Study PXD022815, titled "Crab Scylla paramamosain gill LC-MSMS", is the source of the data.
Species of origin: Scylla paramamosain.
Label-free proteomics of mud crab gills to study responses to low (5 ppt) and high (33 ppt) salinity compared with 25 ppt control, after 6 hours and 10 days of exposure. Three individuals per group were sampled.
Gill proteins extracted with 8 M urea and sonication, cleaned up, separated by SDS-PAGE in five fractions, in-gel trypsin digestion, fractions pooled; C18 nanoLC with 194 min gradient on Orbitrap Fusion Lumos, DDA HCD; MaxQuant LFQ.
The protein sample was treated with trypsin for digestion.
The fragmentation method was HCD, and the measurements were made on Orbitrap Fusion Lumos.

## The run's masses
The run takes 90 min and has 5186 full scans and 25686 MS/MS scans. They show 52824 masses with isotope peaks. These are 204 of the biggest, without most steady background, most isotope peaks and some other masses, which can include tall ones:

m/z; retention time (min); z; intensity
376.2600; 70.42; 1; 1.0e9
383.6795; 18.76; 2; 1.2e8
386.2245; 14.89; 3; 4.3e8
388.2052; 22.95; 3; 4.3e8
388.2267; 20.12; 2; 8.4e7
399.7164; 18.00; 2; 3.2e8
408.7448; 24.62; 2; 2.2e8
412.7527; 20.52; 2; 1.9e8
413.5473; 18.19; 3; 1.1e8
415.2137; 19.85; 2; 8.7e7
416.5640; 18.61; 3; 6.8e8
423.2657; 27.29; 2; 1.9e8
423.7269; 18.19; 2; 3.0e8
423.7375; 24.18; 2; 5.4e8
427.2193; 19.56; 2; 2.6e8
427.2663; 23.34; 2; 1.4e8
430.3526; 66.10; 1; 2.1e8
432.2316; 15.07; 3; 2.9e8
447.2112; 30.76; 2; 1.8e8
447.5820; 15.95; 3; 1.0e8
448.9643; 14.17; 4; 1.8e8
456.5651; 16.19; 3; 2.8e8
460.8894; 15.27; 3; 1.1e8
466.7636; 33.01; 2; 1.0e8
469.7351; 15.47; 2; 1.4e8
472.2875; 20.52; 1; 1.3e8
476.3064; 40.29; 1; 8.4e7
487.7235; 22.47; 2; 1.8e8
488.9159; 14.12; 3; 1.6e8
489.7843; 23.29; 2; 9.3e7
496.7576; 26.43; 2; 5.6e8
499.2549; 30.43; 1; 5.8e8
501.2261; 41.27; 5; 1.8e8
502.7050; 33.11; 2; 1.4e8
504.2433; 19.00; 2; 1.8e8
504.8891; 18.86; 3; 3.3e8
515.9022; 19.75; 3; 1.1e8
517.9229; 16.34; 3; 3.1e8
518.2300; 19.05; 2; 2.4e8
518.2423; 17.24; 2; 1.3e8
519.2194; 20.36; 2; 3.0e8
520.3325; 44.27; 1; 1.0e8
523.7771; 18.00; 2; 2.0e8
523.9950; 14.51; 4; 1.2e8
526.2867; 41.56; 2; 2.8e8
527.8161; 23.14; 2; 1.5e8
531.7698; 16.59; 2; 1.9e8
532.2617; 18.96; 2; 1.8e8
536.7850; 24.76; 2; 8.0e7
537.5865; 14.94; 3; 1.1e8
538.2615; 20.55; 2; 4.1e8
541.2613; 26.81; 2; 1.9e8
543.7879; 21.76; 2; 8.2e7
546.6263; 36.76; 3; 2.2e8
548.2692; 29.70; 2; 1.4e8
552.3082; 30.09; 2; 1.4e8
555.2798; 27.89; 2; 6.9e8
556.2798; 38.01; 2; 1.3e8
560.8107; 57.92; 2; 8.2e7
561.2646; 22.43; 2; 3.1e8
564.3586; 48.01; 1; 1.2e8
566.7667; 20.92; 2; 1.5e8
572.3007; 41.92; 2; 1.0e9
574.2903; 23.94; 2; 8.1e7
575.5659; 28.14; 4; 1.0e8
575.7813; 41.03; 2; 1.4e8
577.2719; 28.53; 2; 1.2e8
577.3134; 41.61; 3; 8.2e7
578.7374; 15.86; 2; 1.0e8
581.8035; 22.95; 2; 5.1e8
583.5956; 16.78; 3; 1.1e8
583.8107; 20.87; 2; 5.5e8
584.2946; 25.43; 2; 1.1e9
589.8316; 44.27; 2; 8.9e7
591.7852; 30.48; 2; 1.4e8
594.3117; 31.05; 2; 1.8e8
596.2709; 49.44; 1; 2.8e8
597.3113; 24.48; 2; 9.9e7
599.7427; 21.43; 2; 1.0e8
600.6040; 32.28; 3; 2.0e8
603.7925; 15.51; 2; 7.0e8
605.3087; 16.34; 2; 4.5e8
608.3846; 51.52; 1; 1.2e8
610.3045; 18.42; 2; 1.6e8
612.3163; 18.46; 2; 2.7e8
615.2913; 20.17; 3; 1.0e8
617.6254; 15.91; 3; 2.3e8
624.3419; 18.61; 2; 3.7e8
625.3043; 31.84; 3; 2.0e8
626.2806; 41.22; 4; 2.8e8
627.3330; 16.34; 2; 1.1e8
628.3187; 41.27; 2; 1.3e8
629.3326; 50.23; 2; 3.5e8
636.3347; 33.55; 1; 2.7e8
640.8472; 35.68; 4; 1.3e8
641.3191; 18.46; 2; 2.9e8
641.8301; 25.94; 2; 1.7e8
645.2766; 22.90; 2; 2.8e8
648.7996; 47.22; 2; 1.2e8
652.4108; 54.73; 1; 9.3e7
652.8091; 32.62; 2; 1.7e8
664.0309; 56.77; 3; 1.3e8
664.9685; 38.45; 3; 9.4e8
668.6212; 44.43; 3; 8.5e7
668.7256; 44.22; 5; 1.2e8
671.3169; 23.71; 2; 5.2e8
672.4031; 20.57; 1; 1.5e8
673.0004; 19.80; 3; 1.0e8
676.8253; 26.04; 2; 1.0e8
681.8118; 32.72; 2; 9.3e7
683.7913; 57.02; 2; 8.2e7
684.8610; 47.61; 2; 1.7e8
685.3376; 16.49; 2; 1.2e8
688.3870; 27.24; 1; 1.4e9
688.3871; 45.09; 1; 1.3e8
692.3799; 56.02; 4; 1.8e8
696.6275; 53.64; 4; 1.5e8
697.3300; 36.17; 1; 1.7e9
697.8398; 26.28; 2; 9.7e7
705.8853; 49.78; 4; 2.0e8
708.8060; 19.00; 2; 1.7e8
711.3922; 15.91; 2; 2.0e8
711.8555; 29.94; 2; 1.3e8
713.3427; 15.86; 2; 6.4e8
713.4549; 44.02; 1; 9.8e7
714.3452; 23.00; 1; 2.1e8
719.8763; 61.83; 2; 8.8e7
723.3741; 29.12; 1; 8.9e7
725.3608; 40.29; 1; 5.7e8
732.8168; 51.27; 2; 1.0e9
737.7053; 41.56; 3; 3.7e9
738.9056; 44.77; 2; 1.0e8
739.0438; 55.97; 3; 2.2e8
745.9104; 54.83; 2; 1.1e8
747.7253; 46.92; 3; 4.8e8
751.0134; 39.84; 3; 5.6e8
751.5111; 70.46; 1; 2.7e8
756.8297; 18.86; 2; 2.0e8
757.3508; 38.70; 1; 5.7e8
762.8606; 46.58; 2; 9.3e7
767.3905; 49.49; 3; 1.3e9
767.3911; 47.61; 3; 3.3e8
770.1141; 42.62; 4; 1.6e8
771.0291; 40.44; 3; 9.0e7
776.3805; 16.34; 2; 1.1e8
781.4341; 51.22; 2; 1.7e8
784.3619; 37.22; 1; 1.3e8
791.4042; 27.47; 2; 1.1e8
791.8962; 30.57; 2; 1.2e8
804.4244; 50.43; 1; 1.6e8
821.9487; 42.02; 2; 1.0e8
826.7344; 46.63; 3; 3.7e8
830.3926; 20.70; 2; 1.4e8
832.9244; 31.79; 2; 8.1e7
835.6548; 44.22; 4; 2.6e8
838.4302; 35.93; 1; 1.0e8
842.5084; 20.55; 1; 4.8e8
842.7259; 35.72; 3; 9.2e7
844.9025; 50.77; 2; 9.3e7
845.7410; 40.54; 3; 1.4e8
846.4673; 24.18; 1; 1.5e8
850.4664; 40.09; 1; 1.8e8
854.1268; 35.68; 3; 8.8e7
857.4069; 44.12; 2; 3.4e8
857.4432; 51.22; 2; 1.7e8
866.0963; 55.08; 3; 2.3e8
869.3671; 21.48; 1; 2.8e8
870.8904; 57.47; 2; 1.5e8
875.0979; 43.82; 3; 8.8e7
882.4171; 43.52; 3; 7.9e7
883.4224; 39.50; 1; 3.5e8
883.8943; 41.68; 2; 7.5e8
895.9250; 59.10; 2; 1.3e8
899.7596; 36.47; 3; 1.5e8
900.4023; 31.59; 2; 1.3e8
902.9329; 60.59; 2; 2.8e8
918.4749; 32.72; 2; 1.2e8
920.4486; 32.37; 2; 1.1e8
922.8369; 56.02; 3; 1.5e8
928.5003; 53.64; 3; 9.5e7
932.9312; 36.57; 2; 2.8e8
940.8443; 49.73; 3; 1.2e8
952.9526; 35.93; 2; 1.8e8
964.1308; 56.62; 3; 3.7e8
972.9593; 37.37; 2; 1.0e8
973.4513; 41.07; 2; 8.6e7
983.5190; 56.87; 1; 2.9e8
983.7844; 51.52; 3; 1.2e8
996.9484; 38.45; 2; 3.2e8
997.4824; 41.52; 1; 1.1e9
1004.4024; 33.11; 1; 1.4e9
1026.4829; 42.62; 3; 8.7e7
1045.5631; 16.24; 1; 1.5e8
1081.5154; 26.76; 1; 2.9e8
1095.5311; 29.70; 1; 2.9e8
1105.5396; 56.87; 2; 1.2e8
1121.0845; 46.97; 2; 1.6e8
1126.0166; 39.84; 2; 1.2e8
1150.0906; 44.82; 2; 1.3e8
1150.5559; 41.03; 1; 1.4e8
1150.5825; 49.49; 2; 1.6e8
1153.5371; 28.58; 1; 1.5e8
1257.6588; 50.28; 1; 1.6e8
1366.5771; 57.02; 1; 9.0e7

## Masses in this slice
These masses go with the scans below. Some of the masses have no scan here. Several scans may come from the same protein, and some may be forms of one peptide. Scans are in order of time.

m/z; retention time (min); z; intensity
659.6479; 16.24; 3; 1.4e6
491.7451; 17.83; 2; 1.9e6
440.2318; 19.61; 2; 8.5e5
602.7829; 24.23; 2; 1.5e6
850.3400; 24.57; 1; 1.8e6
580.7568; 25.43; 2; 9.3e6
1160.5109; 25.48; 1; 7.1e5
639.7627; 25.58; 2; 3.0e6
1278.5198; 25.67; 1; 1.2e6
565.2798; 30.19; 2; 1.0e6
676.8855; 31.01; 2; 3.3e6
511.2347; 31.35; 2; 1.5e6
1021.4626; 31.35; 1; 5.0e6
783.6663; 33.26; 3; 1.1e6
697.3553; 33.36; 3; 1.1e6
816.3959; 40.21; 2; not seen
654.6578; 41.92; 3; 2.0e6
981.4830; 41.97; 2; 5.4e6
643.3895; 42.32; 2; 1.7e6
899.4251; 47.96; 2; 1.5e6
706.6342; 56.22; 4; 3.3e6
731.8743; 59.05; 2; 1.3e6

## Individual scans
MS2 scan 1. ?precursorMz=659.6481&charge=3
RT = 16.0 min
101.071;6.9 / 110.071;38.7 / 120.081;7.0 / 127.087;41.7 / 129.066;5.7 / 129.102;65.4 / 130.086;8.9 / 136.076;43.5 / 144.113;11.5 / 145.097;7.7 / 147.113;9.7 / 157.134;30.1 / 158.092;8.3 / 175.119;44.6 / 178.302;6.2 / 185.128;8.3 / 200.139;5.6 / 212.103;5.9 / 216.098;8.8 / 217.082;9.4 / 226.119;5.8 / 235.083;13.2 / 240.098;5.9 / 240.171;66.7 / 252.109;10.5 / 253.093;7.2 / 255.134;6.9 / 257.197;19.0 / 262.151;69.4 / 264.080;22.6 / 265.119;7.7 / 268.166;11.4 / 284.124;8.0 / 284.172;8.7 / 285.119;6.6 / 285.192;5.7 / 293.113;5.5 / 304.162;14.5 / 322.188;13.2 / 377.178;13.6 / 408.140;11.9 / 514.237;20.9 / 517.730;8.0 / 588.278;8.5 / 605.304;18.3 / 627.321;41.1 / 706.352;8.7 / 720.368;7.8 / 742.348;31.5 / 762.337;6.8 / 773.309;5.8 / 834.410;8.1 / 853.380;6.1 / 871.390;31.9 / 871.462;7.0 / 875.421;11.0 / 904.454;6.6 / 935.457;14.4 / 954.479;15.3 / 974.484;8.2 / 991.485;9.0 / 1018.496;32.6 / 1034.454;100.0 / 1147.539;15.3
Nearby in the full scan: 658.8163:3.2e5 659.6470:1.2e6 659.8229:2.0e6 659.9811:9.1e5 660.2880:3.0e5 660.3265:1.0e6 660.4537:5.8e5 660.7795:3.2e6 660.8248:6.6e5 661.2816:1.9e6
Proposed peptide: AIGSGSEGAQQSLQESYHK [0.90]
Peaks accounted for:
m/z 129.102: y1-H2O
m/z 136.076: imm. Y
m/z 110.071: imm. H
m/z 157.134: a2
m/z 147.113: y1
m/z 991.485: y8
m/z 130.086: y1-NH3
m/z 284.172: y2
m/z 185.128: b2
m/z 101.071: imm. Q
m/z 904.454: y7

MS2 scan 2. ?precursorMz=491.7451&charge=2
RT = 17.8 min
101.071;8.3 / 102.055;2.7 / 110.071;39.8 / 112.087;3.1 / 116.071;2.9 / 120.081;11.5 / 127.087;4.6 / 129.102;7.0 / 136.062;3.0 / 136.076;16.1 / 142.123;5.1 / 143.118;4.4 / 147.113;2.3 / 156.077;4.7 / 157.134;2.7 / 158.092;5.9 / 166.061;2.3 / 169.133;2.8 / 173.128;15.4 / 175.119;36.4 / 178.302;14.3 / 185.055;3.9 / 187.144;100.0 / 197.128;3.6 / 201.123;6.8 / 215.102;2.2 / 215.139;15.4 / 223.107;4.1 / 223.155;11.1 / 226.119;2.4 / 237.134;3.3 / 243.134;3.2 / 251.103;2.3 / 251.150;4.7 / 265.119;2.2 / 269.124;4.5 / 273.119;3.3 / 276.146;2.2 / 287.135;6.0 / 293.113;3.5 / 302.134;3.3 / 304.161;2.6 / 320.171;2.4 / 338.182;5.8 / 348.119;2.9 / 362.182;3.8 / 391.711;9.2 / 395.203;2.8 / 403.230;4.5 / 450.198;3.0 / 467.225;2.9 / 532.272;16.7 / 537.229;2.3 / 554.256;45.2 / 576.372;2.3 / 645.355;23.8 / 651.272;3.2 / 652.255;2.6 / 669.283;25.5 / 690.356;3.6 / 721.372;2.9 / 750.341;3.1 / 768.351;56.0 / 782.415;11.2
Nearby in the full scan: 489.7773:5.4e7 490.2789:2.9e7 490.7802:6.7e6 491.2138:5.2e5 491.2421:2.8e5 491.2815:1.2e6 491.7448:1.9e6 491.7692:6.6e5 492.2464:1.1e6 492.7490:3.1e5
Proposed peptide: TIVDSYER [0.99]
Peaks accounted for:
m/z 187.144: a2
m/z 768.351: y6
m/z 554.256: y4
m/z 175.119: y1
m/z 669.283: y5
m/z 136.076: imm. Y
m/z 215.139: b2
m/z 287.135: y2-NH3
m/z 158.092: y1-NH3
m/z 223.107: int. SY-CO
m/z 197.128: b2-H2O
m/z 293.113: int. YE
m/z 302.134: int. VDS
m/z 651.272: y5-H2O
m/z 112.087: imm. R-NH3
m/z 750.341: y6-H2O
m/z 450.198: y3-NH3
m/z 467.225: y3
m/z 102.055: imm. E
m/z 652.255: y5-NH3
m/z 304.161: y2
m/z 537.229: y4-NH3
m/z 251.103: int. SY
m/z 265.119: int. YE-CO
m/z 215.102: int. VD

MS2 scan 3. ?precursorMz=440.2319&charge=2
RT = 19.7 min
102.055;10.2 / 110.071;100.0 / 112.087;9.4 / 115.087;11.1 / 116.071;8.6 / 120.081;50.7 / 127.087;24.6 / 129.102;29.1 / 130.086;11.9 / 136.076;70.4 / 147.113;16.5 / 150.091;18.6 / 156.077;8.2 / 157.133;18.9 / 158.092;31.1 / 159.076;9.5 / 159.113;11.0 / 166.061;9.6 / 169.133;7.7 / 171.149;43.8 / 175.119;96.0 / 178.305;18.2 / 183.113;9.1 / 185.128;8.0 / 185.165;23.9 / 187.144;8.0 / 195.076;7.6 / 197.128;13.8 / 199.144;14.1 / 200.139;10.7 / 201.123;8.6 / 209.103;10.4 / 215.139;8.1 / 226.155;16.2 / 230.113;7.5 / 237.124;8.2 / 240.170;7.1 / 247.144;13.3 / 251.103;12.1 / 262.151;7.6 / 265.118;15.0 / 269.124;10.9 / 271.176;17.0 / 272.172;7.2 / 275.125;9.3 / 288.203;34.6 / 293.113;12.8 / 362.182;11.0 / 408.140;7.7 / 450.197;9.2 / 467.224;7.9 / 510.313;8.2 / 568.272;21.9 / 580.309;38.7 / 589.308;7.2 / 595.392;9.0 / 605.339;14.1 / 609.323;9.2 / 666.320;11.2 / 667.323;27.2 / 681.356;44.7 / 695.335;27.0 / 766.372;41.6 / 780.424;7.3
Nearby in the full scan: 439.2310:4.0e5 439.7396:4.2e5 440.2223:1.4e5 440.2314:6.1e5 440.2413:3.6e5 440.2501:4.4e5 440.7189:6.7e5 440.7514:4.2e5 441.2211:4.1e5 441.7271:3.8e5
Proposed peptide: IADYELR [0.95]
Peaks accounted for:
m/z 175.119: y1
m/z 136.076: imm. Y
m/z 766.372: y6
m/z 580.309: y4
m/z 288.203: y2
m/z 158.092: y1-NH3
m/z 695.335: y5
m/z 157.133: a2
m/z 271.176: y2-NH3
m/z 102.055: imm. E
m/z 112.087: imm. R-NH3
m/z 185.128: b2
m/z 408.140: int. DYE

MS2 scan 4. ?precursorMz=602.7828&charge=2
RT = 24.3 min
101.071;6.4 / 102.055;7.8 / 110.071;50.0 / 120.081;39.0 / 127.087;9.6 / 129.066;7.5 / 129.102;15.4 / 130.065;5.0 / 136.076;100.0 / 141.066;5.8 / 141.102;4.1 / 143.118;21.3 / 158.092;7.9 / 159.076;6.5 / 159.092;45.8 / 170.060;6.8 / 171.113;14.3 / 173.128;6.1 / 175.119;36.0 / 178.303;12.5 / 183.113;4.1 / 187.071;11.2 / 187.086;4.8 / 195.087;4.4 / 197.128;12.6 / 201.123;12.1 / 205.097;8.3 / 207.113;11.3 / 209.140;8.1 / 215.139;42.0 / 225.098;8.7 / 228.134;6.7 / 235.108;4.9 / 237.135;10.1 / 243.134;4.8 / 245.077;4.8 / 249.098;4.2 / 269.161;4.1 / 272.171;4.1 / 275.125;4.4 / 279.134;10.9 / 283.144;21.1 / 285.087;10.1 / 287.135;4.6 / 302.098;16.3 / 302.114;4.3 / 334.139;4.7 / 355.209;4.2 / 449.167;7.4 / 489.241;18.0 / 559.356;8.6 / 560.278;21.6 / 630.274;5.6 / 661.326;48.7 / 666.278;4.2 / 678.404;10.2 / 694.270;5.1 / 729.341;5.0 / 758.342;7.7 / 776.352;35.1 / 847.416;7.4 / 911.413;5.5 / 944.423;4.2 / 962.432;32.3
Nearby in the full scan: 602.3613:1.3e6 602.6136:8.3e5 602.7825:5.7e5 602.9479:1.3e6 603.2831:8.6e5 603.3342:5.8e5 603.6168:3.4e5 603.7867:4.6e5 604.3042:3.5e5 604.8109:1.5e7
Proposed peptide: EIWDTAGQER [0.99]
Peaks accounted for:
m/z 661.326: y6
m/z 159.092: imm. W
m/z 215.139: a2
m/z 175.119: y1
m/z 776.352: y7
m/z 962.432: y8
m/z 560.278: y5
m/z 489.241: y4
m/z 158.092: y1-NH3
m/z 102.055: a1
m/z 758.342: y7-H2O
m/z 101.071: imm. Q
m/z 243.134: b2
m/z 287.135: y2-NH3
m/z 944.423: y8-H2O

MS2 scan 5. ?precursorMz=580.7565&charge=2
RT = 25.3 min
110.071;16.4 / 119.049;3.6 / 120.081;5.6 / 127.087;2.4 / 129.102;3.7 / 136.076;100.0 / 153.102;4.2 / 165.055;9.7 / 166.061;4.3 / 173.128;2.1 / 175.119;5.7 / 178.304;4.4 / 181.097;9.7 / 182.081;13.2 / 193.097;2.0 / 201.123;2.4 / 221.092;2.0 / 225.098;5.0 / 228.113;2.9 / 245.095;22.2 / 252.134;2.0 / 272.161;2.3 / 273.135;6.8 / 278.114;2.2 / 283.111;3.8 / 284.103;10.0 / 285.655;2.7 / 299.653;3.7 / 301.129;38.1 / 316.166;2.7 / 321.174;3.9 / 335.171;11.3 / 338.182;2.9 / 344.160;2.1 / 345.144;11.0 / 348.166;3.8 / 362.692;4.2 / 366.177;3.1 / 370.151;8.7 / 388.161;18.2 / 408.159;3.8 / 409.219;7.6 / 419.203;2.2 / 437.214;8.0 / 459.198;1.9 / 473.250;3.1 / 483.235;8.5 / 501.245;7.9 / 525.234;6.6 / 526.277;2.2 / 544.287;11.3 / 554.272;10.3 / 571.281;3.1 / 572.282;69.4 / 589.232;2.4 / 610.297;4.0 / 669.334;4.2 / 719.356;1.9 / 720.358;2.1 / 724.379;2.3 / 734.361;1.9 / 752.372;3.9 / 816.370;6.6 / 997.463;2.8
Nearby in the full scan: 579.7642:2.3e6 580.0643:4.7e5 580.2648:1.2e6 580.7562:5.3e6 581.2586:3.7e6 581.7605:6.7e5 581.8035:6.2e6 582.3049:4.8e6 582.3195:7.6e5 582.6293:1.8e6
Proposed peptide: YHSLAPM[Oxidation]YY [0.99]
Peaks accounted for:
m/z 136.076: imm. Y
m/z 572.282: b5
m/z 301.129: b2
m/z 245.095: int. PM[Oxidation]
m/z 388.161: b3
m/z 110.071: imm. H
m/z 182.081: y1
m/z 335.171: b6++
m/z 544.287: a5
m/z 345.144: y2
m/z 554.272: b5-H2O
m/z 370.151: b3-H2O
m/z 483.235: b4-H2O
m/z 501.245: b4
m/z 409.219: int. HSLA
m/z 273.135: a2
m/z 525.234: y4-CH4SO
m/z 816.370: b7
m/z 225.098: int. HS
m/z 669.334: b6
m/z 752.372: b7-CH4SO
m/z 408.159: int. PM[Oxidation]Y
m/z 473.250: a4
m/z 338.182: int. HSL
m/z 589.232: y4
m/z 201.123: int. SL
m/z 272.161: int. SLA
m/z 173.128: int. SL-CO

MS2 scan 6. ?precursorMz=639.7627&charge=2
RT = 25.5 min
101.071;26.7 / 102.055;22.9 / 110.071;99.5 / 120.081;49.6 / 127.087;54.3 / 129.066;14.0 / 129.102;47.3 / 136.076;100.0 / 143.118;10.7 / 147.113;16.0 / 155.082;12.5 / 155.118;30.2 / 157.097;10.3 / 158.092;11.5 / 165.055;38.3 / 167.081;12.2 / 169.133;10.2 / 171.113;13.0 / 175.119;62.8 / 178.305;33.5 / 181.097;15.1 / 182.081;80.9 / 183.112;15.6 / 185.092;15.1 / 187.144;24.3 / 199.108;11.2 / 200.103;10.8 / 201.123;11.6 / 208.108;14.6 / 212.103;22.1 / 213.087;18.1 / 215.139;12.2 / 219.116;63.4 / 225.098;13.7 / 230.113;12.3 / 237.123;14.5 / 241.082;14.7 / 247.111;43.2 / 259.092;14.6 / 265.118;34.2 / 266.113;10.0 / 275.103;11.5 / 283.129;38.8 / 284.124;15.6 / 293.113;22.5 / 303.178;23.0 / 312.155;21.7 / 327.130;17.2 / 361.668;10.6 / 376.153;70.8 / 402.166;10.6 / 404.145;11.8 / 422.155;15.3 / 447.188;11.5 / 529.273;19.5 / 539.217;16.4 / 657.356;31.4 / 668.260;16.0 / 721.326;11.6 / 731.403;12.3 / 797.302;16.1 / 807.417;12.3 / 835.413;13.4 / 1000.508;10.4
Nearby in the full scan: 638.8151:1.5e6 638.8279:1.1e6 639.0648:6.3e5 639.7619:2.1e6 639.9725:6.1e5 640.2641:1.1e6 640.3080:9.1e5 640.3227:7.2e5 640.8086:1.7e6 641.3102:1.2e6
Proposed peptide: M[Oxidation]VEYEEAQTY [0.99]
Peaks accounted for:
m/z 136.076: imm. Y
m/z 182.081: y1
m/z 376.153: b3
m/z 219.116: a2
m/z 247.111: b2
m/z 283.129: y2
m/z 265.118: y2-H2O
m/z 101.071: imm. Q
m/z 102.055: imm. E
m/z 312.155: b3-CH4SO
m/z 539.217: b4
m/z 797.302: b6
m/z 668.260: b5
m/z 183.112: b2-CH4SO
m/z 422.155: int. EYE
m/z 404.145: int. EYE-H2O

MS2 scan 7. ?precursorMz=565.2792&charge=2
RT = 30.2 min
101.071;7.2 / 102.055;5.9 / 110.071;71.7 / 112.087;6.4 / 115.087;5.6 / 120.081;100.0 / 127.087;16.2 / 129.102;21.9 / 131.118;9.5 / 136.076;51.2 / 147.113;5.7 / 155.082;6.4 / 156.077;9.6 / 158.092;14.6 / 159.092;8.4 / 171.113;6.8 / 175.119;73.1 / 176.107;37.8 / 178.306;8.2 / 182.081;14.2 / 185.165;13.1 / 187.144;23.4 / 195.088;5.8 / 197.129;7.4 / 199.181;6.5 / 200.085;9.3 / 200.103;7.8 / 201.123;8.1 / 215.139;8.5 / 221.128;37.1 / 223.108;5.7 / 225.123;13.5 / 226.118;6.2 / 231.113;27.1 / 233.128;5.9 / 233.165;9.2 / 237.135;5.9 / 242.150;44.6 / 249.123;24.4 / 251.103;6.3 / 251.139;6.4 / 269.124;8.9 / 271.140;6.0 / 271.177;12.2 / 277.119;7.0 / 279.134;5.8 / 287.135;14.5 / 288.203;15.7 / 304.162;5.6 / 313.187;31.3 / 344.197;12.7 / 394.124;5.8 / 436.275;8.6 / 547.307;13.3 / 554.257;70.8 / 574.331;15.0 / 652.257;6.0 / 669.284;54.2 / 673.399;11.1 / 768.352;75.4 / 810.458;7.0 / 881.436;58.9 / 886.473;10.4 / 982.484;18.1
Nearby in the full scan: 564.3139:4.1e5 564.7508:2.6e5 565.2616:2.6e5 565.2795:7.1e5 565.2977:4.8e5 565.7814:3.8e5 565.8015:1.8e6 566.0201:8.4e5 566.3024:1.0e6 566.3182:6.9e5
Compared with scan 2, the neutral mass is about 147.07 Da heavier. The peaks in common include scan 2's y1, y2, y4, y5 and y6.
Proposed peptide: FTIVDSYER [0.99]
Peaks accounted for:
m/z 120.081: imm. F
m/z 768.352: y6
m/z 175.119: y1
m/z 554.257: y4
m/z 881.436: y7
m/z 669.284: y5
m/z 136.076: imm. Y
m/z 221.128: a2
m/z 231.113: b2-H2O
m/z 249.123: b2
m/z 187.144: int. TI-CO
m/z 982.484: y8
m/z 158.092: y1-NH3
m/z 287.135: y2-NH3
m/z 344.197: b3-H2O
m/z 215.139: int. TI
m/z 197.129: int. TI-H2O
m/z 112.087: imm. R-NH3
m/z 251.103: int. SY
m/z 652.257: y5-NH3
m/z 102.055: imm. E
m/z 223.108: int. SY-CO
m/z 304.162: y2

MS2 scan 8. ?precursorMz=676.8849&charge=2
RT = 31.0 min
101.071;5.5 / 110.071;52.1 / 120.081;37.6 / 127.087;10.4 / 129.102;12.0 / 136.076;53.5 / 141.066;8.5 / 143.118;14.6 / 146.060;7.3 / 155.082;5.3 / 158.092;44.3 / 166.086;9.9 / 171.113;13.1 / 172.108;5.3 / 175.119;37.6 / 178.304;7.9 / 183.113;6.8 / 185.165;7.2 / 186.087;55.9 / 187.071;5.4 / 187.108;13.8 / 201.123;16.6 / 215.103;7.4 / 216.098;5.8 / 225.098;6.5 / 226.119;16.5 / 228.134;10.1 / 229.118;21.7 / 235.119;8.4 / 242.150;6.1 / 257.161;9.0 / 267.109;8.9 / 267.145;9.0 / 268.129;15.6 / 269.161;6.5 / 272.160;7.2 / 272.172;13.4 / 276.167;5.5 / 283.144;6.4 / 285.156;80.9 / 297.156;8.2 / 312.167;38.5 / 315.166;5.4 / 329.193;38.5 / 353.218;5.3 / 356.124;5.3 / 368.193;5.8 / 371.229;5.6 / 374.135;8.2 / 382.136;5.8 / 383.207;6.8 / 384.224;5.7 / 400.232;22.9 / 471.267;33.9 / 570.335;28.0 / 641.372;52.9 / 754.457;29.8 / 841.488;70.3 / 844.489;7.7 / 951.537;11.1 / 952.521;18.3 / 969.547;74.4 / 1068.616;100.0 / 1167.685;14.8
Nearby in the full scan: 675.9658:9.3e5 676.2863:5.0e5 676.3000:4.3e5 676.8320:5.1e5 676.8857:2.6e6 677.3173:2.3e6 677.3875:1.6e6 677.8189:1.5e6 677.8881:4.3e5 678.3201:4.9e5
Proposed peptide: NAVVQSLAVAAPGR [0.99]
Peaks accounted for:
m/z 1068.616: y11
m/z 285.156: b3
m/z 969.547: y10
m/z 841.488: y9
m/z 186.087: b2
m/z 641.372: y7
m/z 158.092: a2
m/z 312.167: y3-NH3
m/z 329.193: y3
m/z 175.119: y1
m/z 471.267: y5
m/z 754.457: y8
m/z 570.335: y6
m/z 400.232: y4
m/z 952.521: y10-NH3
m/z 201.123: int. SL
m/z 226.119: int. APG
m/z 268.129: b3-NH3
m/z 1167.685: y12
m/z 143.118: int. AV-CO
m/z 171.113: int. AV
m/z 951.537: y10-H2O
m/z 127.087: int. PG-CO
m/z 228.134: int. VQ
m/z 257.161: a3
m/z 267.145: b3-H2O
m/z 297.156: int. AAPG
m/z 272.160: int. SLA
m/z 183.113: int. SL-H2O
m/z 383.207: y4-NH3
m/z 242.150: int. AVA
m/z 216.098: int. QS
m/z 384.224: b4
m/z 371.229: int. SLAV
m/z 101.071: imm. Q
m/z 315.166: int. VQS
m/z 155.082: int. PG

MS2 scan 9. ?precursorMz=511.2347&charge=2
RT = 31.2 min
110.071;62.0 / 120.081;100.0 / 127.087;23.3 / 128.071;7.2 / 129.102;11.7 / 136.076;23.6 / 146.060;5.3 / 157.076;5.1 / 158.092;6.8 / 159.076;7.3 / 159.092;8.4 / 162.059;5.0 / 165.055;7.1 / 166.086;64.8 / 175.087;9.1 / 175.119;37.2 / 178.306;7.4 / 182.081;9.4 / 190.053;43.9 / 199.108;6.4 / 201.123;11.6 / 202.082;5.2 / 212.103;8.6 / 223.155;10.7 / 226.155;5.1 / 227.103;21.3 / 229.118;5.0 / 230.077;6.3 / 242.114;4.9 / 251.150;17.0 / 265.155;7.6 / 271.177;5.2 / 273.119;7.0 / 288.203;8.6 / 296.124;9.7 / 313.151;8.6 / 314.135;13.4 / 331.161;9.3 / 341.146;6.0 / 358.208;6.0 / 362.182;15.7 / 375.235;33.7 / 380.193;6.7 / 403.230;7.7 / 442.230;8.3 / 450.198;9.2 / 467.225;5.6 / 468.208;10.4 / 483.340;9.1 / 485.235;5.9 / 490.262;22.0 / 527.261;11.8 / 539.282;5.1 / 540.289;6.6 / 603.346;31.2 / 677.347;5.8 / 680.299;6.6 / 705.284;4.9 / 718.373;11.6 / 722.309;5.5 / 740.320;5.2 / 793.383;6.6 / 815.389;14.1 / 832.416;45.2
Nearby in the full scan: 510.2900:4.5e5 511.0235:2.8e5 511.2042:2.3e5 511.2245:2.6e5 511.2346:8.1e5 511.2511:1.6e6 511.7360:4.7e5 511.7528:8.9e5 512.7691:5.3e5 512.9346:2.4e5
Proposed peptide: [Acetyl]-M[Oxidation]NDLDSLR [0.99]
Peaks accounted for:
m/z 832.416: y7
m/z 190.053: b1
m/z 175.119: y1
m/z 375.235: y3
m/z 603.346: y5
m/z 490.262: y4
m/z 815.389: y7-NH3
m/z 718.373: y6
m/z 468.208: b4-CH4SO
m/z 288.203: y2
m/z 158.092: y1-NH3
m/z 358.208: y3-NH3
m/z 271.177: y2-NH3
m/z 162.059: a1

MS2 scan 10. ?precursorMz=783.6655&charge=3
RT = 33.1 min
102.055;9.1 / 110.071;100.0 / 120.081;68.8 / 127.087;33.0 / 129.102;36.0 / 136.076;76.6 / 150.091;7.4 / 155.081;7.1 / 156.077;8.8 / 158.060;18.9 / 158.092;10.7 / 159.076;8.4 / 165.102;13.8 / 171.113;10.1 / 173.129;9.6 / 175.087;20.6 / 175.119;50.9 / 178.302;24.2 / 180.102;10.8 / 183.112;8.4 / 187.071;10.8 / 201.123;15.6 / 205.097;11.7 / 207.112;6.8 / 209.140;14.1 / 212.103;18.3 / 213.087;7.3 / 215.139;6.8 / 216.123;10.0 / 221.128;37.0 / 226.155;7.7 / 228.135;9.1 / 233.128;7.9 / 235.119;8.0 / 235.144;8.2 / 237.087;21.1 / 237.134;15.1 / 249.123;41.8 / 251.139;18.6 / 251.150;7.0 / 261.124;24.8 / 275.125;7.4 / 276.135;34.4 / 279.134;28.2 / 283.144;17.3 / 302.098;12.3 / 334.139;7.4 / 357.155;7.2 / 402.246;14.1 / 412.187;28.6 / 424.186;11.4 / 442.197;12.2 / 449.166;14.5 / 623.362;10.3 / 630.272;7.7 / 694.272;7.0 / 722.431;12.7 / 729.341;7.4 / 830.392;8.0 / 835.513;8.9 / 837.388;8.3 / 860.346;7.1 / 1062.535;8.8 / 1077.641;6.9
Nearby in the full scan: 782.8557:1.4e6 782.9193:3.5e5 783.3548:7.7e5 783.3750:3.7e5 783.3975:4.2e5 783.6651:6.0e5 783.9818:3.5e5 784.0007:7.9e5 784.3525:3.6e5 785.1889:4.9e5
Proposed peptide: unassigned

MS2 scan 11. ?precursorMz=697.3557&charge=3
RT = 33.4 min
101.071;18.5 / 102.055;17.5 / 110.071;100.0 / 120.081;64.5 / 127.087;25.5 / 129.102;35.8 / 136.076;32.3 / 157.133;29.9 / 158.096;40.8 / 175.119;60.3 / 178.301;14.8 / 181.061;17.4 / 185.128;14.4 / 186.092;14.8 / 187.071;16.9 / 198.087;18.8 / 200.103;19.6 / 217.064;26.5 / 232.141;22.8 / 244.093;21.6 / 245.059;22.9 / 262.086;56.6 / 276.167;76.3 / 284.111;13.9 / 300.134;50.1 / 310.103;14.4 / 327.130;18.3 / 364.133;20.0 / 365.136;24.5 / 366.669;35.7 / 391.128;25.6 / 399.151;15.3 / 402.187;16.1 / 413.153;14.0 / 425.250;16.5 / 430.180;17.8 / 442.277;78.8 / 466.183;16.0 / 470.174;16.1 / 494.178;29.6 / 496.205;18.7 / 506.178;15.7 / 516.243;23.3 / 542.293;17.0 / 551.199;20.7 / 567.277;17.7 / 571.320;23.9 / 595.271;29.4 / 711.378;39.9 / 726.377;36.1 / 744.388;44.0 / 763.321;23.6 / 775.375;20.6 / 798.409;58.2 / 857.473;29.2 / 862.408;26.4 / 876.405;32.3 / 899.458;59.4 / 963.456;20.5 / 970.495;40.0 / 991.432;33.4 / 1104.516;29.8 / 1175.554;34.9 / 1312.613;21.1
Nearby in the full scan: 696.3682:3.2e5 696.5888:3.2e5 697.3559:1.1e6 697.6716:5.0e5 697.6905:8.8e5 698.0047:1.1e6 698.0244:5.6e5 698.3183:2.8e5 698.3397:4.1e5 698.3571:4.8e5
Proposed peptide: KNALDTTLAQATSGM[Oxidation]EPIGR [0.99]
Peaks accounted for:
m/z 442.277: y4
m/z 175.119: y1
m/z 899.458: y9-CH4SO
m/z 798.409: y8-CH4SO
m/z 744.388: b7
m/z 970.495: y10-CH4SO
m/z 711.378: y7-CH4SO
m/z 726.377: b7-H2O
m/z 857.473: b8
m/z 862.408: y8
m/z 571.320: y5
m/z 232.141: y2
m/z 775.375: y7
m/z 963.456: y9
m/z 101.071: imm. Q
m/z 102.055: imm. E
m/z 542.293: b5
m/z 425.250: y4-NH3

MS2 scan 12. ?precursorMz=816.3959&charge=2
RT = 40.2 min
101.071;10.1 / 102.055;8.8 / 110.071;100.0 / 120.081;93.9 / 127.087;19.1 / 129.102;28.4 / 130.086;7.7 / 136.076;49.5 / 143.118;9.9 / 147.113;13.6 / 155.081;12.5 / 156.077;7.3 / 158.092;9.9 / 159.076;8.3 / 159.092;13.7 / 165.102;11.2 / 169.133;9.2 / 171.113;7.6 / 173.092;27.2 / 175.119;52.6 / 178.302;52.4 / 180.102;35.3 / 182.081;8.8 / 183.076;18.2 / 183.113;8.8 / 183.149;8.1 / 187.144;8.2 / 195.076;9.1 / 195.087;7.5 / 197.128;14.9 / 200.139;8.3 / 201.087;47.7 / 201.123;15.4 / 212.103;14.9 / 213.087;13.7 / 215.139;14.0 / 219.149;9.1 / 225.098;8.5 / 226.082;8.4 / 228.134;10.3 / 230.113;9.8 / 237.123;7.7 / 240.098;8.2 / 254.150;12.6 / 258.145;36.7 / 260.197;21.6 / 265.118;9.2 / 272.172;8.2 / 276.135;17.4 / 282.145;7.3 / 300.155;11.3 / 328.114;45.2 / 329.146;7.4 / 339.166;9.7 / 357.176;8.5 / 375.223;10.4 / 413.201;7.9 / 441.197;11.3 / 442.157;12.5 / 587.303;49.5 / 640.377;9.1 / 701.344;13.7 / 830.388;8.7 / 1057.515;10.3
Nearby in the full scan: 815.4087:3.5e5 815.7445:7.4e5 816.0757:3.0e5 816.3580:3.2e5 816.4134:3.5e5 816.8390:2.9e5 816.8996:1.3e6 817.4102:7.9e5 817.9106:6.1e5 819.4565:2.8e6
Proposed peptide: EAVFQNLENPDDLK [0.99]
Peaks accounted for:
m/z 120.081: imm. F
m/z 587.303: y5
m/z 201.087: b2
m/z 328.114: int. PDD
m/z 129.102: y1-H2O
m/z 173.092: a2
m/z 260.197: y2
m/z 183.076: b2-H2O
m/z 701.344: y6
m/z 147.113: y1
m/z 442.157: int. NPDD
m/z 300.155: b3
m/z 441.197: int. PDDL
m/z 375.223: y3
m/z 1057.515: y9
m/z 101.071: imm. Q
m/z 339.166: int. NLE-H2O
m/z 102.055: a1
m/z 830.388: y7
m/z 357.176: int. NLE
m/z 130.086: y1-NH3
m/z 282.145: b3-H2O

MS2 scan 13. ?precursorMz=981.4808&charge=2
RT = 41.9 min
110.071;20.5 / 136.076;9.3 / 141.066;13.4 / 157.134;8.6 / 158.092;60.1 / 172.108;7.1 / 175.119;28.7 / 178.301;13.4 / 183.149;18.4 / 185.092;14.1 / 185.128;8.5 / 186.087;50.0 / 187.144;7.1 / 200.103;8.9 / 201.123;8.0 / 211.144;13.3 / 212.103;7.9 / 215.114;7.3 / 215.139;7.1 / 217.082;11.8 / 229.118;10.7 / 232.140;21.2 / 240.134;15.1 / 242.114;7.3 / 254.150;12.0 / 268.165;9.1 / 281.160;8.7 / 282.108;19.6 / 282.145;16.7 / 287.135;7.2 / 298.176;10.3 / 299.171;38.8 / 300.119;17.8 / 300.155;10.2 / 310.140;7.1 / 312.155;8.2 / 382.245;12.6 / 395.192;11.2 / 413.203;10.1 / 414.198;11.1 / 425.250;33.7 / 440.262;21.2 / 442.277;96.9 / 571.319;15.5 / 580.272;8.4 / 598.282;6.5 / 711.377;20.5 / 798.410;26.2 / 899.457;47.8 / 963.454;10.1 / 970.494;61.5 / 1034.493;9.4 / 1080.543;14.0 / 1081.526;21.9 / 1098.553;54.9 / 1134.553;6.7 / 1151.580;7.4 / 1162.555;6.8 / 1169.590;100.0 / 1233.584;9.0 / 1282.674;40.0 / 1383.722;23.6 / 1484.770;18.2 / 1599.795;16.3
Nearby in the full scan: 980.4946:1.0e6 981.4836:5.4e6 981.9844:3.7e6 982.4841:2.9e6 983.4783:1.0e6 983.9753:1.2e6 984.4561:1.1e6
Against scan 11, this peptide measures about 128.10 Da lighter. The peaks in common include that scan's y1, y2, y4, y5 and y9. Moved by the same mass: scan 11's b5 to 414.198 (b4 here).
Proposed peptide: NALDTTLAQATSGM[Oxidation]EPIGR [0.99]
Peaks accounted for:
m/z 1169.590: y12-CH4SO
m/z 442.277: y4
m/z 970.494: y10-CH4SO
m/z 158.092: a2
m/z 1098.553: y11-CH4SO
m/z 186.087: b2
m/z 899.457: y9-CH4SO
m/z 1282.674: y13-CH4SO
m/z 299.171: b3
m/z 425.250: y4-NH3
m/z 175.119: y1
m/z 798.410: y8-CH4SO
m/z 1383.722: y14-CH4SO
m/z 232.140: y2
m/z 711.377: y7-CH4SO
m/z 183.149: int. PI-CO
m/z 1484.770: y15-CH4SO
m/z 282.145: b3-NH3
m/z 1599.795: y16-CH4SO
m/z 571.319: y5
m/z 211.144: int. PI
m/z 217.082: int. DT
m/z 414.198: b4
m/z 229.118: int. LD
m/z 300.155: int. ALD
m/z 963.454: y9
m/z 1034.493: y10
m/z 268.165: int. PIG
m/z 1233.584: y12
m/z 200.103: int. AQ
m/z 281.160: b3-H2O
m/z 157.134: int. AL-CO
m/z 185.128: int. AL
m/z 201.123: int. LD-CO
m/z 215.114: y2-NH3
m/z 172.108: int. AQ-CO
m/z 187.144: int. TL-CO
m/z 215.139: int. TL
m/z 1162.555: y11
m/z 598.282: b6-H2O

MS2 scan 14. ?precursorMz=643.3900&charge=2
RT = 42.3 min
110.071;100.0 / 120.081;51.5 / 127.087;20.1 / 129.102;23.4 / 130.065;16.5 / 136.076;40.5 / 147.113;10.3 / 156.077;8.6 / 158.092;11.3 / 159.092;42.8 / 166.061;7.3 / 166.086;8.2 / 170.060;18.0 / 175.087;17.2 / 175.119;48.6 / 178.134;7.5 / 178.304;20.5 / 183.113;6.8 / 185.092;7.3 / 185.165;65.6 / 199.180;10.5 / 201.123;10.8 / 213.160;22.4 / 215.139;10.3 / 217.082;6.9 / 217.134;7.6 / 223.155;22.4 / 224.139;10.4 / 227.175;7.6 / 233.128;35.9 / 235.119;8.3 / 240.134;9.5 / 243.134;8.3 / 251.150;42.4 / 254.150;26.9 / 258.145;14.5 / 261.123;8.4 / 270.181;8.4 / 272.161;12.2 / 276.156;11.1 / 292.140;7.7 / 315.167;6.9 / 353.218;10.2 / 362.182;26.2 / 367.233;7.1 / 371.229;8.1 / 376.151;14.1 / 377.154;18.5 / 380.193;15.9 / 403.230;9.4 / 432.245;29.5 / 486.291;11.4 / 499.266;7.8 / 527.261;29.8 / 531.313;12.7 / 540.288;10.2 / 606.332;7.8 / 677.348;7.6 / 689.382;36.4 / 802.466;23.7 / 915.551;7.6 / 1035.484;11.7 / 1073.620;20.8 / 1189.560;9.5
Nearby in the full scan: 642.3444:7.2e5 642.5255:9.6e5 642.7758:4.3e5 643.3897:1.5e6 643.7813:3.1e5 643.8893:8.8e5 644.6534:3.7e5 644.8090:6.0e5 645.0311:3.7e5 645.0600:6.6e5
Proposed peptide: VIGTLLGTVGVEK [0.99]
Peaks accounted for:
m/z 185.165: a2
m/z 689.382: y7
m/z 432.245: y4
m/z 254.150: int. IGT-H2O
m/z 802.466: y8
m/z 129.102: y1-H2O
m/z 213.160: b2
m/z 1073.620: y11
m/z 258.145: y2-H2O
m/z 531.313: y5
m/z 272.161: int. IGT
m/z 276.156: y2
m/z 147.113: y1
m/z 353.218: b4-H2O
m/z 270.181: b3
m/z 371.229: b4
m/z 915.551: y9
m/z 315.167: int. GTVG

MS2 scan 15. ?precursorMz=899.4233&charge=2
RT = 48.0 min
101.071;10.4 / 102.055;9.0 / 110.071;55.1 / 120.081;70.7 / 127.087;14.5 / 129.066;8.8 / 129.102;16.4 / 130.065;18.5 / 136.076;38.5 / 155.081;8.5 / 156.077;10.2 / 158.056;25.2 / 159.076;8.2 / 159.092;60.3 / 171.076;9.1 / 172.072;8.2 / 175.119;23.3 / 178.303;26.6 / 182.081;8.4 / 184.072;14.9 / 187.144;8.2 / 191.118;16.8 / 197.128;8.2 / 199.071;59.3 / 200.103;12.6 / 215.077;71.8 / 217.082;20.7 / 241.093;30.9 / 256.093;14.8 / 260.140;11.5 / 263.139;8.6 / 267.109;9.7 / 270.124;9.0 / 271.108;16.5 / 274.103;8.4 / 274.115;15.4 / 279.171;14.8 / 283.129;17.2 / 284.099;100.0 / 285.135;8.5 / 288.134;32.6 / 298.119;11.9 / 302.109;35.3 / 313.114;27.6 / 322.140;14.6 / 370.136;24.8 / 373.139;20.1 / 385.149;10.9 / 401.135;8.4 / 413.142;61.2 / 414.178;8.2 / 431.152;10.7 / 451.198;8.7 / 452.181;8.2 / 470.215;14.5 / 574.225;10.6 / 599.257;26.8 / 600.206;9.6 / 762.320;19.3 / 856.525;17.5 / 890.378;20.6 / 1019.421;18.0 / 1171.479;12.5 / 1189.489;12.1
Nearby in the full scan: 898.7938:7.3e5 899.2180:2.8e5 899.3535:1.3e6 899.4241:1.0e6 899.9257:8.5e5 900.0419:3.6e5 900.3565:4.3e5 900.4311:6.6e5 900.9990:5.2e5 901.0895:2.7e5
Proposed peptide: GQFHEYQESTIGAAFL [0.85]
Peaks accounted for:
m/z 120.081: imm. F
m/z 110.071: imm. H
m/z 136.076: imm. Y
m/z 599.257: b5
m/z 890.378: b7
m/z 762.320: b6
m/z 1019.421: b8
m/z 279.171: y2
m/z 470.215: b4
m/z 200.103: int. GAA
m/z 1189.489: b10-H2O
m/z 101.071: imm. Q
m/z 102.055: imm. E
m/z 414.178: int. FHE

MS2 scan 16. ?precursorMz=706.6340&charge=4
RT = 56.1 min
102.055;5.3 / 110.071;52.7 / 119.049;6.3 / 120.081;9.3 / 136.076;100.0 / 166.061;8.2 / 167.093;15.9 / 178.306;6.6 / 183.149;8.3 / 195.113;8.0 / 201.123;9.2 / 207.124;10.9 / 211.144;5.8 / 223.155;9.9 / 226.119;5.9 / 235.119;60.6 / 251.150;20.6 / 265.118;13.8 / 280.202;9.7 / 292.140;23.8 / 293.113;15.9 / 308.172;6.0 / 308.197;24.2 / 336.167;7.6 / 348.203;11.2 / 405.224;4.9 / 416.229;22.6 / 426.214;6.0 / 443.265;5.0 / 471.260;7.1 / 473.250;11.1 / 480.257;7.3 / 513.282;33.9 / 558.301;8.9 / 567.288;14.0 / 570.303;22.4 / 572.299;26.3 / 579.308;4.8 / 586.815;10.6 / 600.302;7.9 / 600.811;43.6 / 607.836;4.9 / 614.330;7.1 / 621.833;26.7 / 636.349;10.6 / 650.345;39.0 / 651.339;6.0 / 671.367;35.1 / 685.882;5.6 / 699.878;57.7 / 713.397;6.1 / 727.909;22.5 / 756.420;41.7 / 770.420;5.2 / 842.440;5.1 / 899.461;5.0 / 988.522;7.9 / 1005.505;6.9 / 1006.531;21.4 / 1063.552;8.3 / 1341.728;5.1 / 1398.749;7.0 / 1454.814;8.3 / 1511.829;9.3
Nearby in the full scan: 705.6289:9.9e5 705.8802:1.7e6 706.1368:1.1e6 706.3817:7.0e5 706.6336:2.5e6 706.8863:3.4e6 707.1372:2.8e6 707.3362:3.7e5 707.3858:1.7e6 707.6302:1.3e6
Proposed peptide: unassigned

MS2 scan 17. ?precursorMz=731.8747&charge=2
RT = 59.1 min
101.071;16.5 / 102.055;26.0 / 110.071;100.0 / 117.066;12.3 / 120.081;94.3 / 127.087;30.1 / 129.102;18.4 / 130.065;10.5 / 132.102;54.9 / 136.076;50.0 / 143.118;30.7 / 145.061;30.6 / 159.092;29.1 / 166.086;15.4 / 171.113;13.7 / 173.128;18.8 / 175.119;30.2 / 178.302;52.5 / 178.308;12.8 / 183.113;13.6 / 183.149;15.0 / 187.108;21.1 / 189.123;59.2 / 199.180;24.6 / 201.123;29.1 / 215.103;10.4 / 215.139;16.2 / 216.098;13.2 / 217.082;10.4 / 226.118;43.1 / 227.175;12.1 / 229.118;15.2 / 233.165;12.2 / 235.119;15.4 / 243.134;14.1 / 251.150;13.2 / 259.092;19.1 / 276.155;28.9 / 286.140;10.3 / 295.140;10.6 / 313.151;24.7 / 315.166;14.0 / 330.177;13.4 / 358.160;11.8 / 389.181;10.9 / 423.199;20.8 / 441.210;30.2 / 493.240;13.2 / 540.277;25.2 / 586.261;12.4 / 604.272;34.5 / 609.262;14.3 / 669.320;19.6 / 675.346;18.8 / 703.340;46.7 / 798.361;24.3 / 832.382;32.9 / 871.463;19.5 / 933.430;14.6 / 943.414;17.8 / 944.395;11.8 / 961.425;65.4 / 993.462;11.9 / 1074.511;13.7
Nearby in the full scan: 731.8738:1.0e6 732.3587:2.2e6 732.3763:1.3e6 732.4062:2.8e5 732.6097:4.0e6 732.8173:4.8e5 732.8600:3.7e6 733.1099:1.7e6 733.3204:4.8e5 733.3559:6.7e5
Proposed peptide: YPQSQVEEIISGL [0.99]
Peaks accounted for:
m/z 961.425: b8
m/z 189.123: y2
m/z 132.102: y1
m/z 136.076: imm. Y
m/z 703.340: b6
m/z 604.272: b5
m/z 832.382: b7
m/z 441.210: int. PQSQ
m/z 276.155: y3
m/z 102.055: imm. E
m/z 540.277: int. PQSQV
m/z 313.151: int. PQS
m/z 669.320: int. PQSQVE
m/z 675.346: a6
m/z 943.414: b8-H2O
m/z 101.071: imm. Q
m/z 933.430: a8
m/z 315.166: int. SQV
m/z 171.113: y2-H2O
m/z 1074.511: b9
m/z 586.261: b5-H2O
m/z 944.395: b8-NH3
m/z 358.160: int. VEE
m/z 389.181: b3
m/z 295.140: int. PQS-H2O

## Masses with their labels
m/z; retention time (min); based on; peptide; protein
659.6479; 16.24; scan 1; AIGSGSEGAQQSLQESYHK; Proteasome subunit alpha type-5 (A0AAW0V592)
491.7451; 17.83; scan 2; TIVDSYER; MPN domain-containing protein (A0AAW0UPV8)
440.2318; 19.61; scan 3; IADYELR; Laminin subunit gamma-1 (A0AAW0U5X4)
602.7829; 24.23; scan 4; EIWDTAGQER; small monomeric GTPase (A0AAW0STW1)
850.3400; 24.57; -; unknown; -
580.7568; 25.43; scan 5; YHSLAPM[Oxidation]YY; small monomeric GTPase (A0AAW0STW1)
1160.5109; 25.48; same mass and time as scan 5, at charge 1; YHSLAPM[Oxidation]YY; small monomeric GTPase (A0AAW0STW1)
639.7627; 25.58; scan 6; M[Oxidation]VEYEEAQTY; small monomeric GTPase (A0AAW0STW1)
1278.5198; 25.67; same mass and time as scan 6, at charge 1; M[Oxidation]VEYEEAQTY; small monomeric GTPase (A0AAW0STW1)
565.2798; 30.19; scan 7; FTIVDSYER; MPN domain-containing protein (A0AAW0UPV8)
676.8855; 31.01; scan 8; NAVVQSLAVAAPGR; Laminin subunit gamma-1 (A0AAW0U5X4)
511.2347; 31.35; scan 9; [Acetyl]-M[Oxidation]NDLDSLR; G protein beta 1 (H9C3G7)
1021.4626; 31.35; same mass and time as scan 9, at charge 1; [Acetyl]-M[Oxidation]NDLDSLR; G protein beta 1 (H9C3G7)
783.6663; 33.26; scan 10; unknown; -
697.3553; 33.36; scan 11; KNALDTTLAQATSGM[Oxidation]EPIGR; G protein beta 1 (H9C3G7)
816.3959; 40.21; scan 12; EAVFQNLENPDDLK; Sulfide:quinone oxidoreductase, mitochondrial (A0AAW0T2D9)
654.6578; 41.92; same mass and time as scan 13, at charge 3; NALDTTLAQATSGM[Oxidation]EPIGR; G protein beta 1 (H9C3G7)
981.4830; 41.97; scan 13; NALDTTLAQATSGM[Oxidation]EPIGR; G protein beta 1 (H9C3G7)
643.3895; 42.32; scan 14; VIGTLLGTVGVEK; MPN domain-containing protein (A0AAW0UPV8)
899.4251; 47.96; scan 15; GQFHEYQESTIGAAFL; small monomeric GTPase (A0AAW0STW1)
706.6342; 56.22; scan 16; unknown; -
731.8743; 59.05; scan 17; YPQSQVEEIISGL; Proteasome subunit alpha type-5 (A0AAW0V592)

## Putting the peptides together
- Scans 1 and 17: 2 peptides of Proteasome subunit alpha type-5 (O3P69_007034, A0AAW0V592). These scans cover residues 889-907 and 949-961 of its 961 residues.
- Scans 2, 7 and 14: 3 peptides of MPN domain-containing protein (O3P69_002907, A0AAW0UPV8). These scans cover residues 15-23 and 31-43 of its 74 residues.
- Scans 3 and 8: 2 peptides of Laminin subunit gamma-1 (O3P69_006102, A0AAW0U5X4). These scans cover residues 575-588 and 1521-1527 of its 1654 residues.
- Scans 4, 5, 6 and 15: 4 peptides of small monomeric GTPase (O3P69_009528, A0AAW0STW1). These scans cover residues 43-58, 72-90 and 142-151 of its 212 residues.
- Scans 9, 11 and 13: 3 peptides of G protein beta 1 (H9C3G7). These scans cover residues 1-8 and 23-42 of its 340 residues.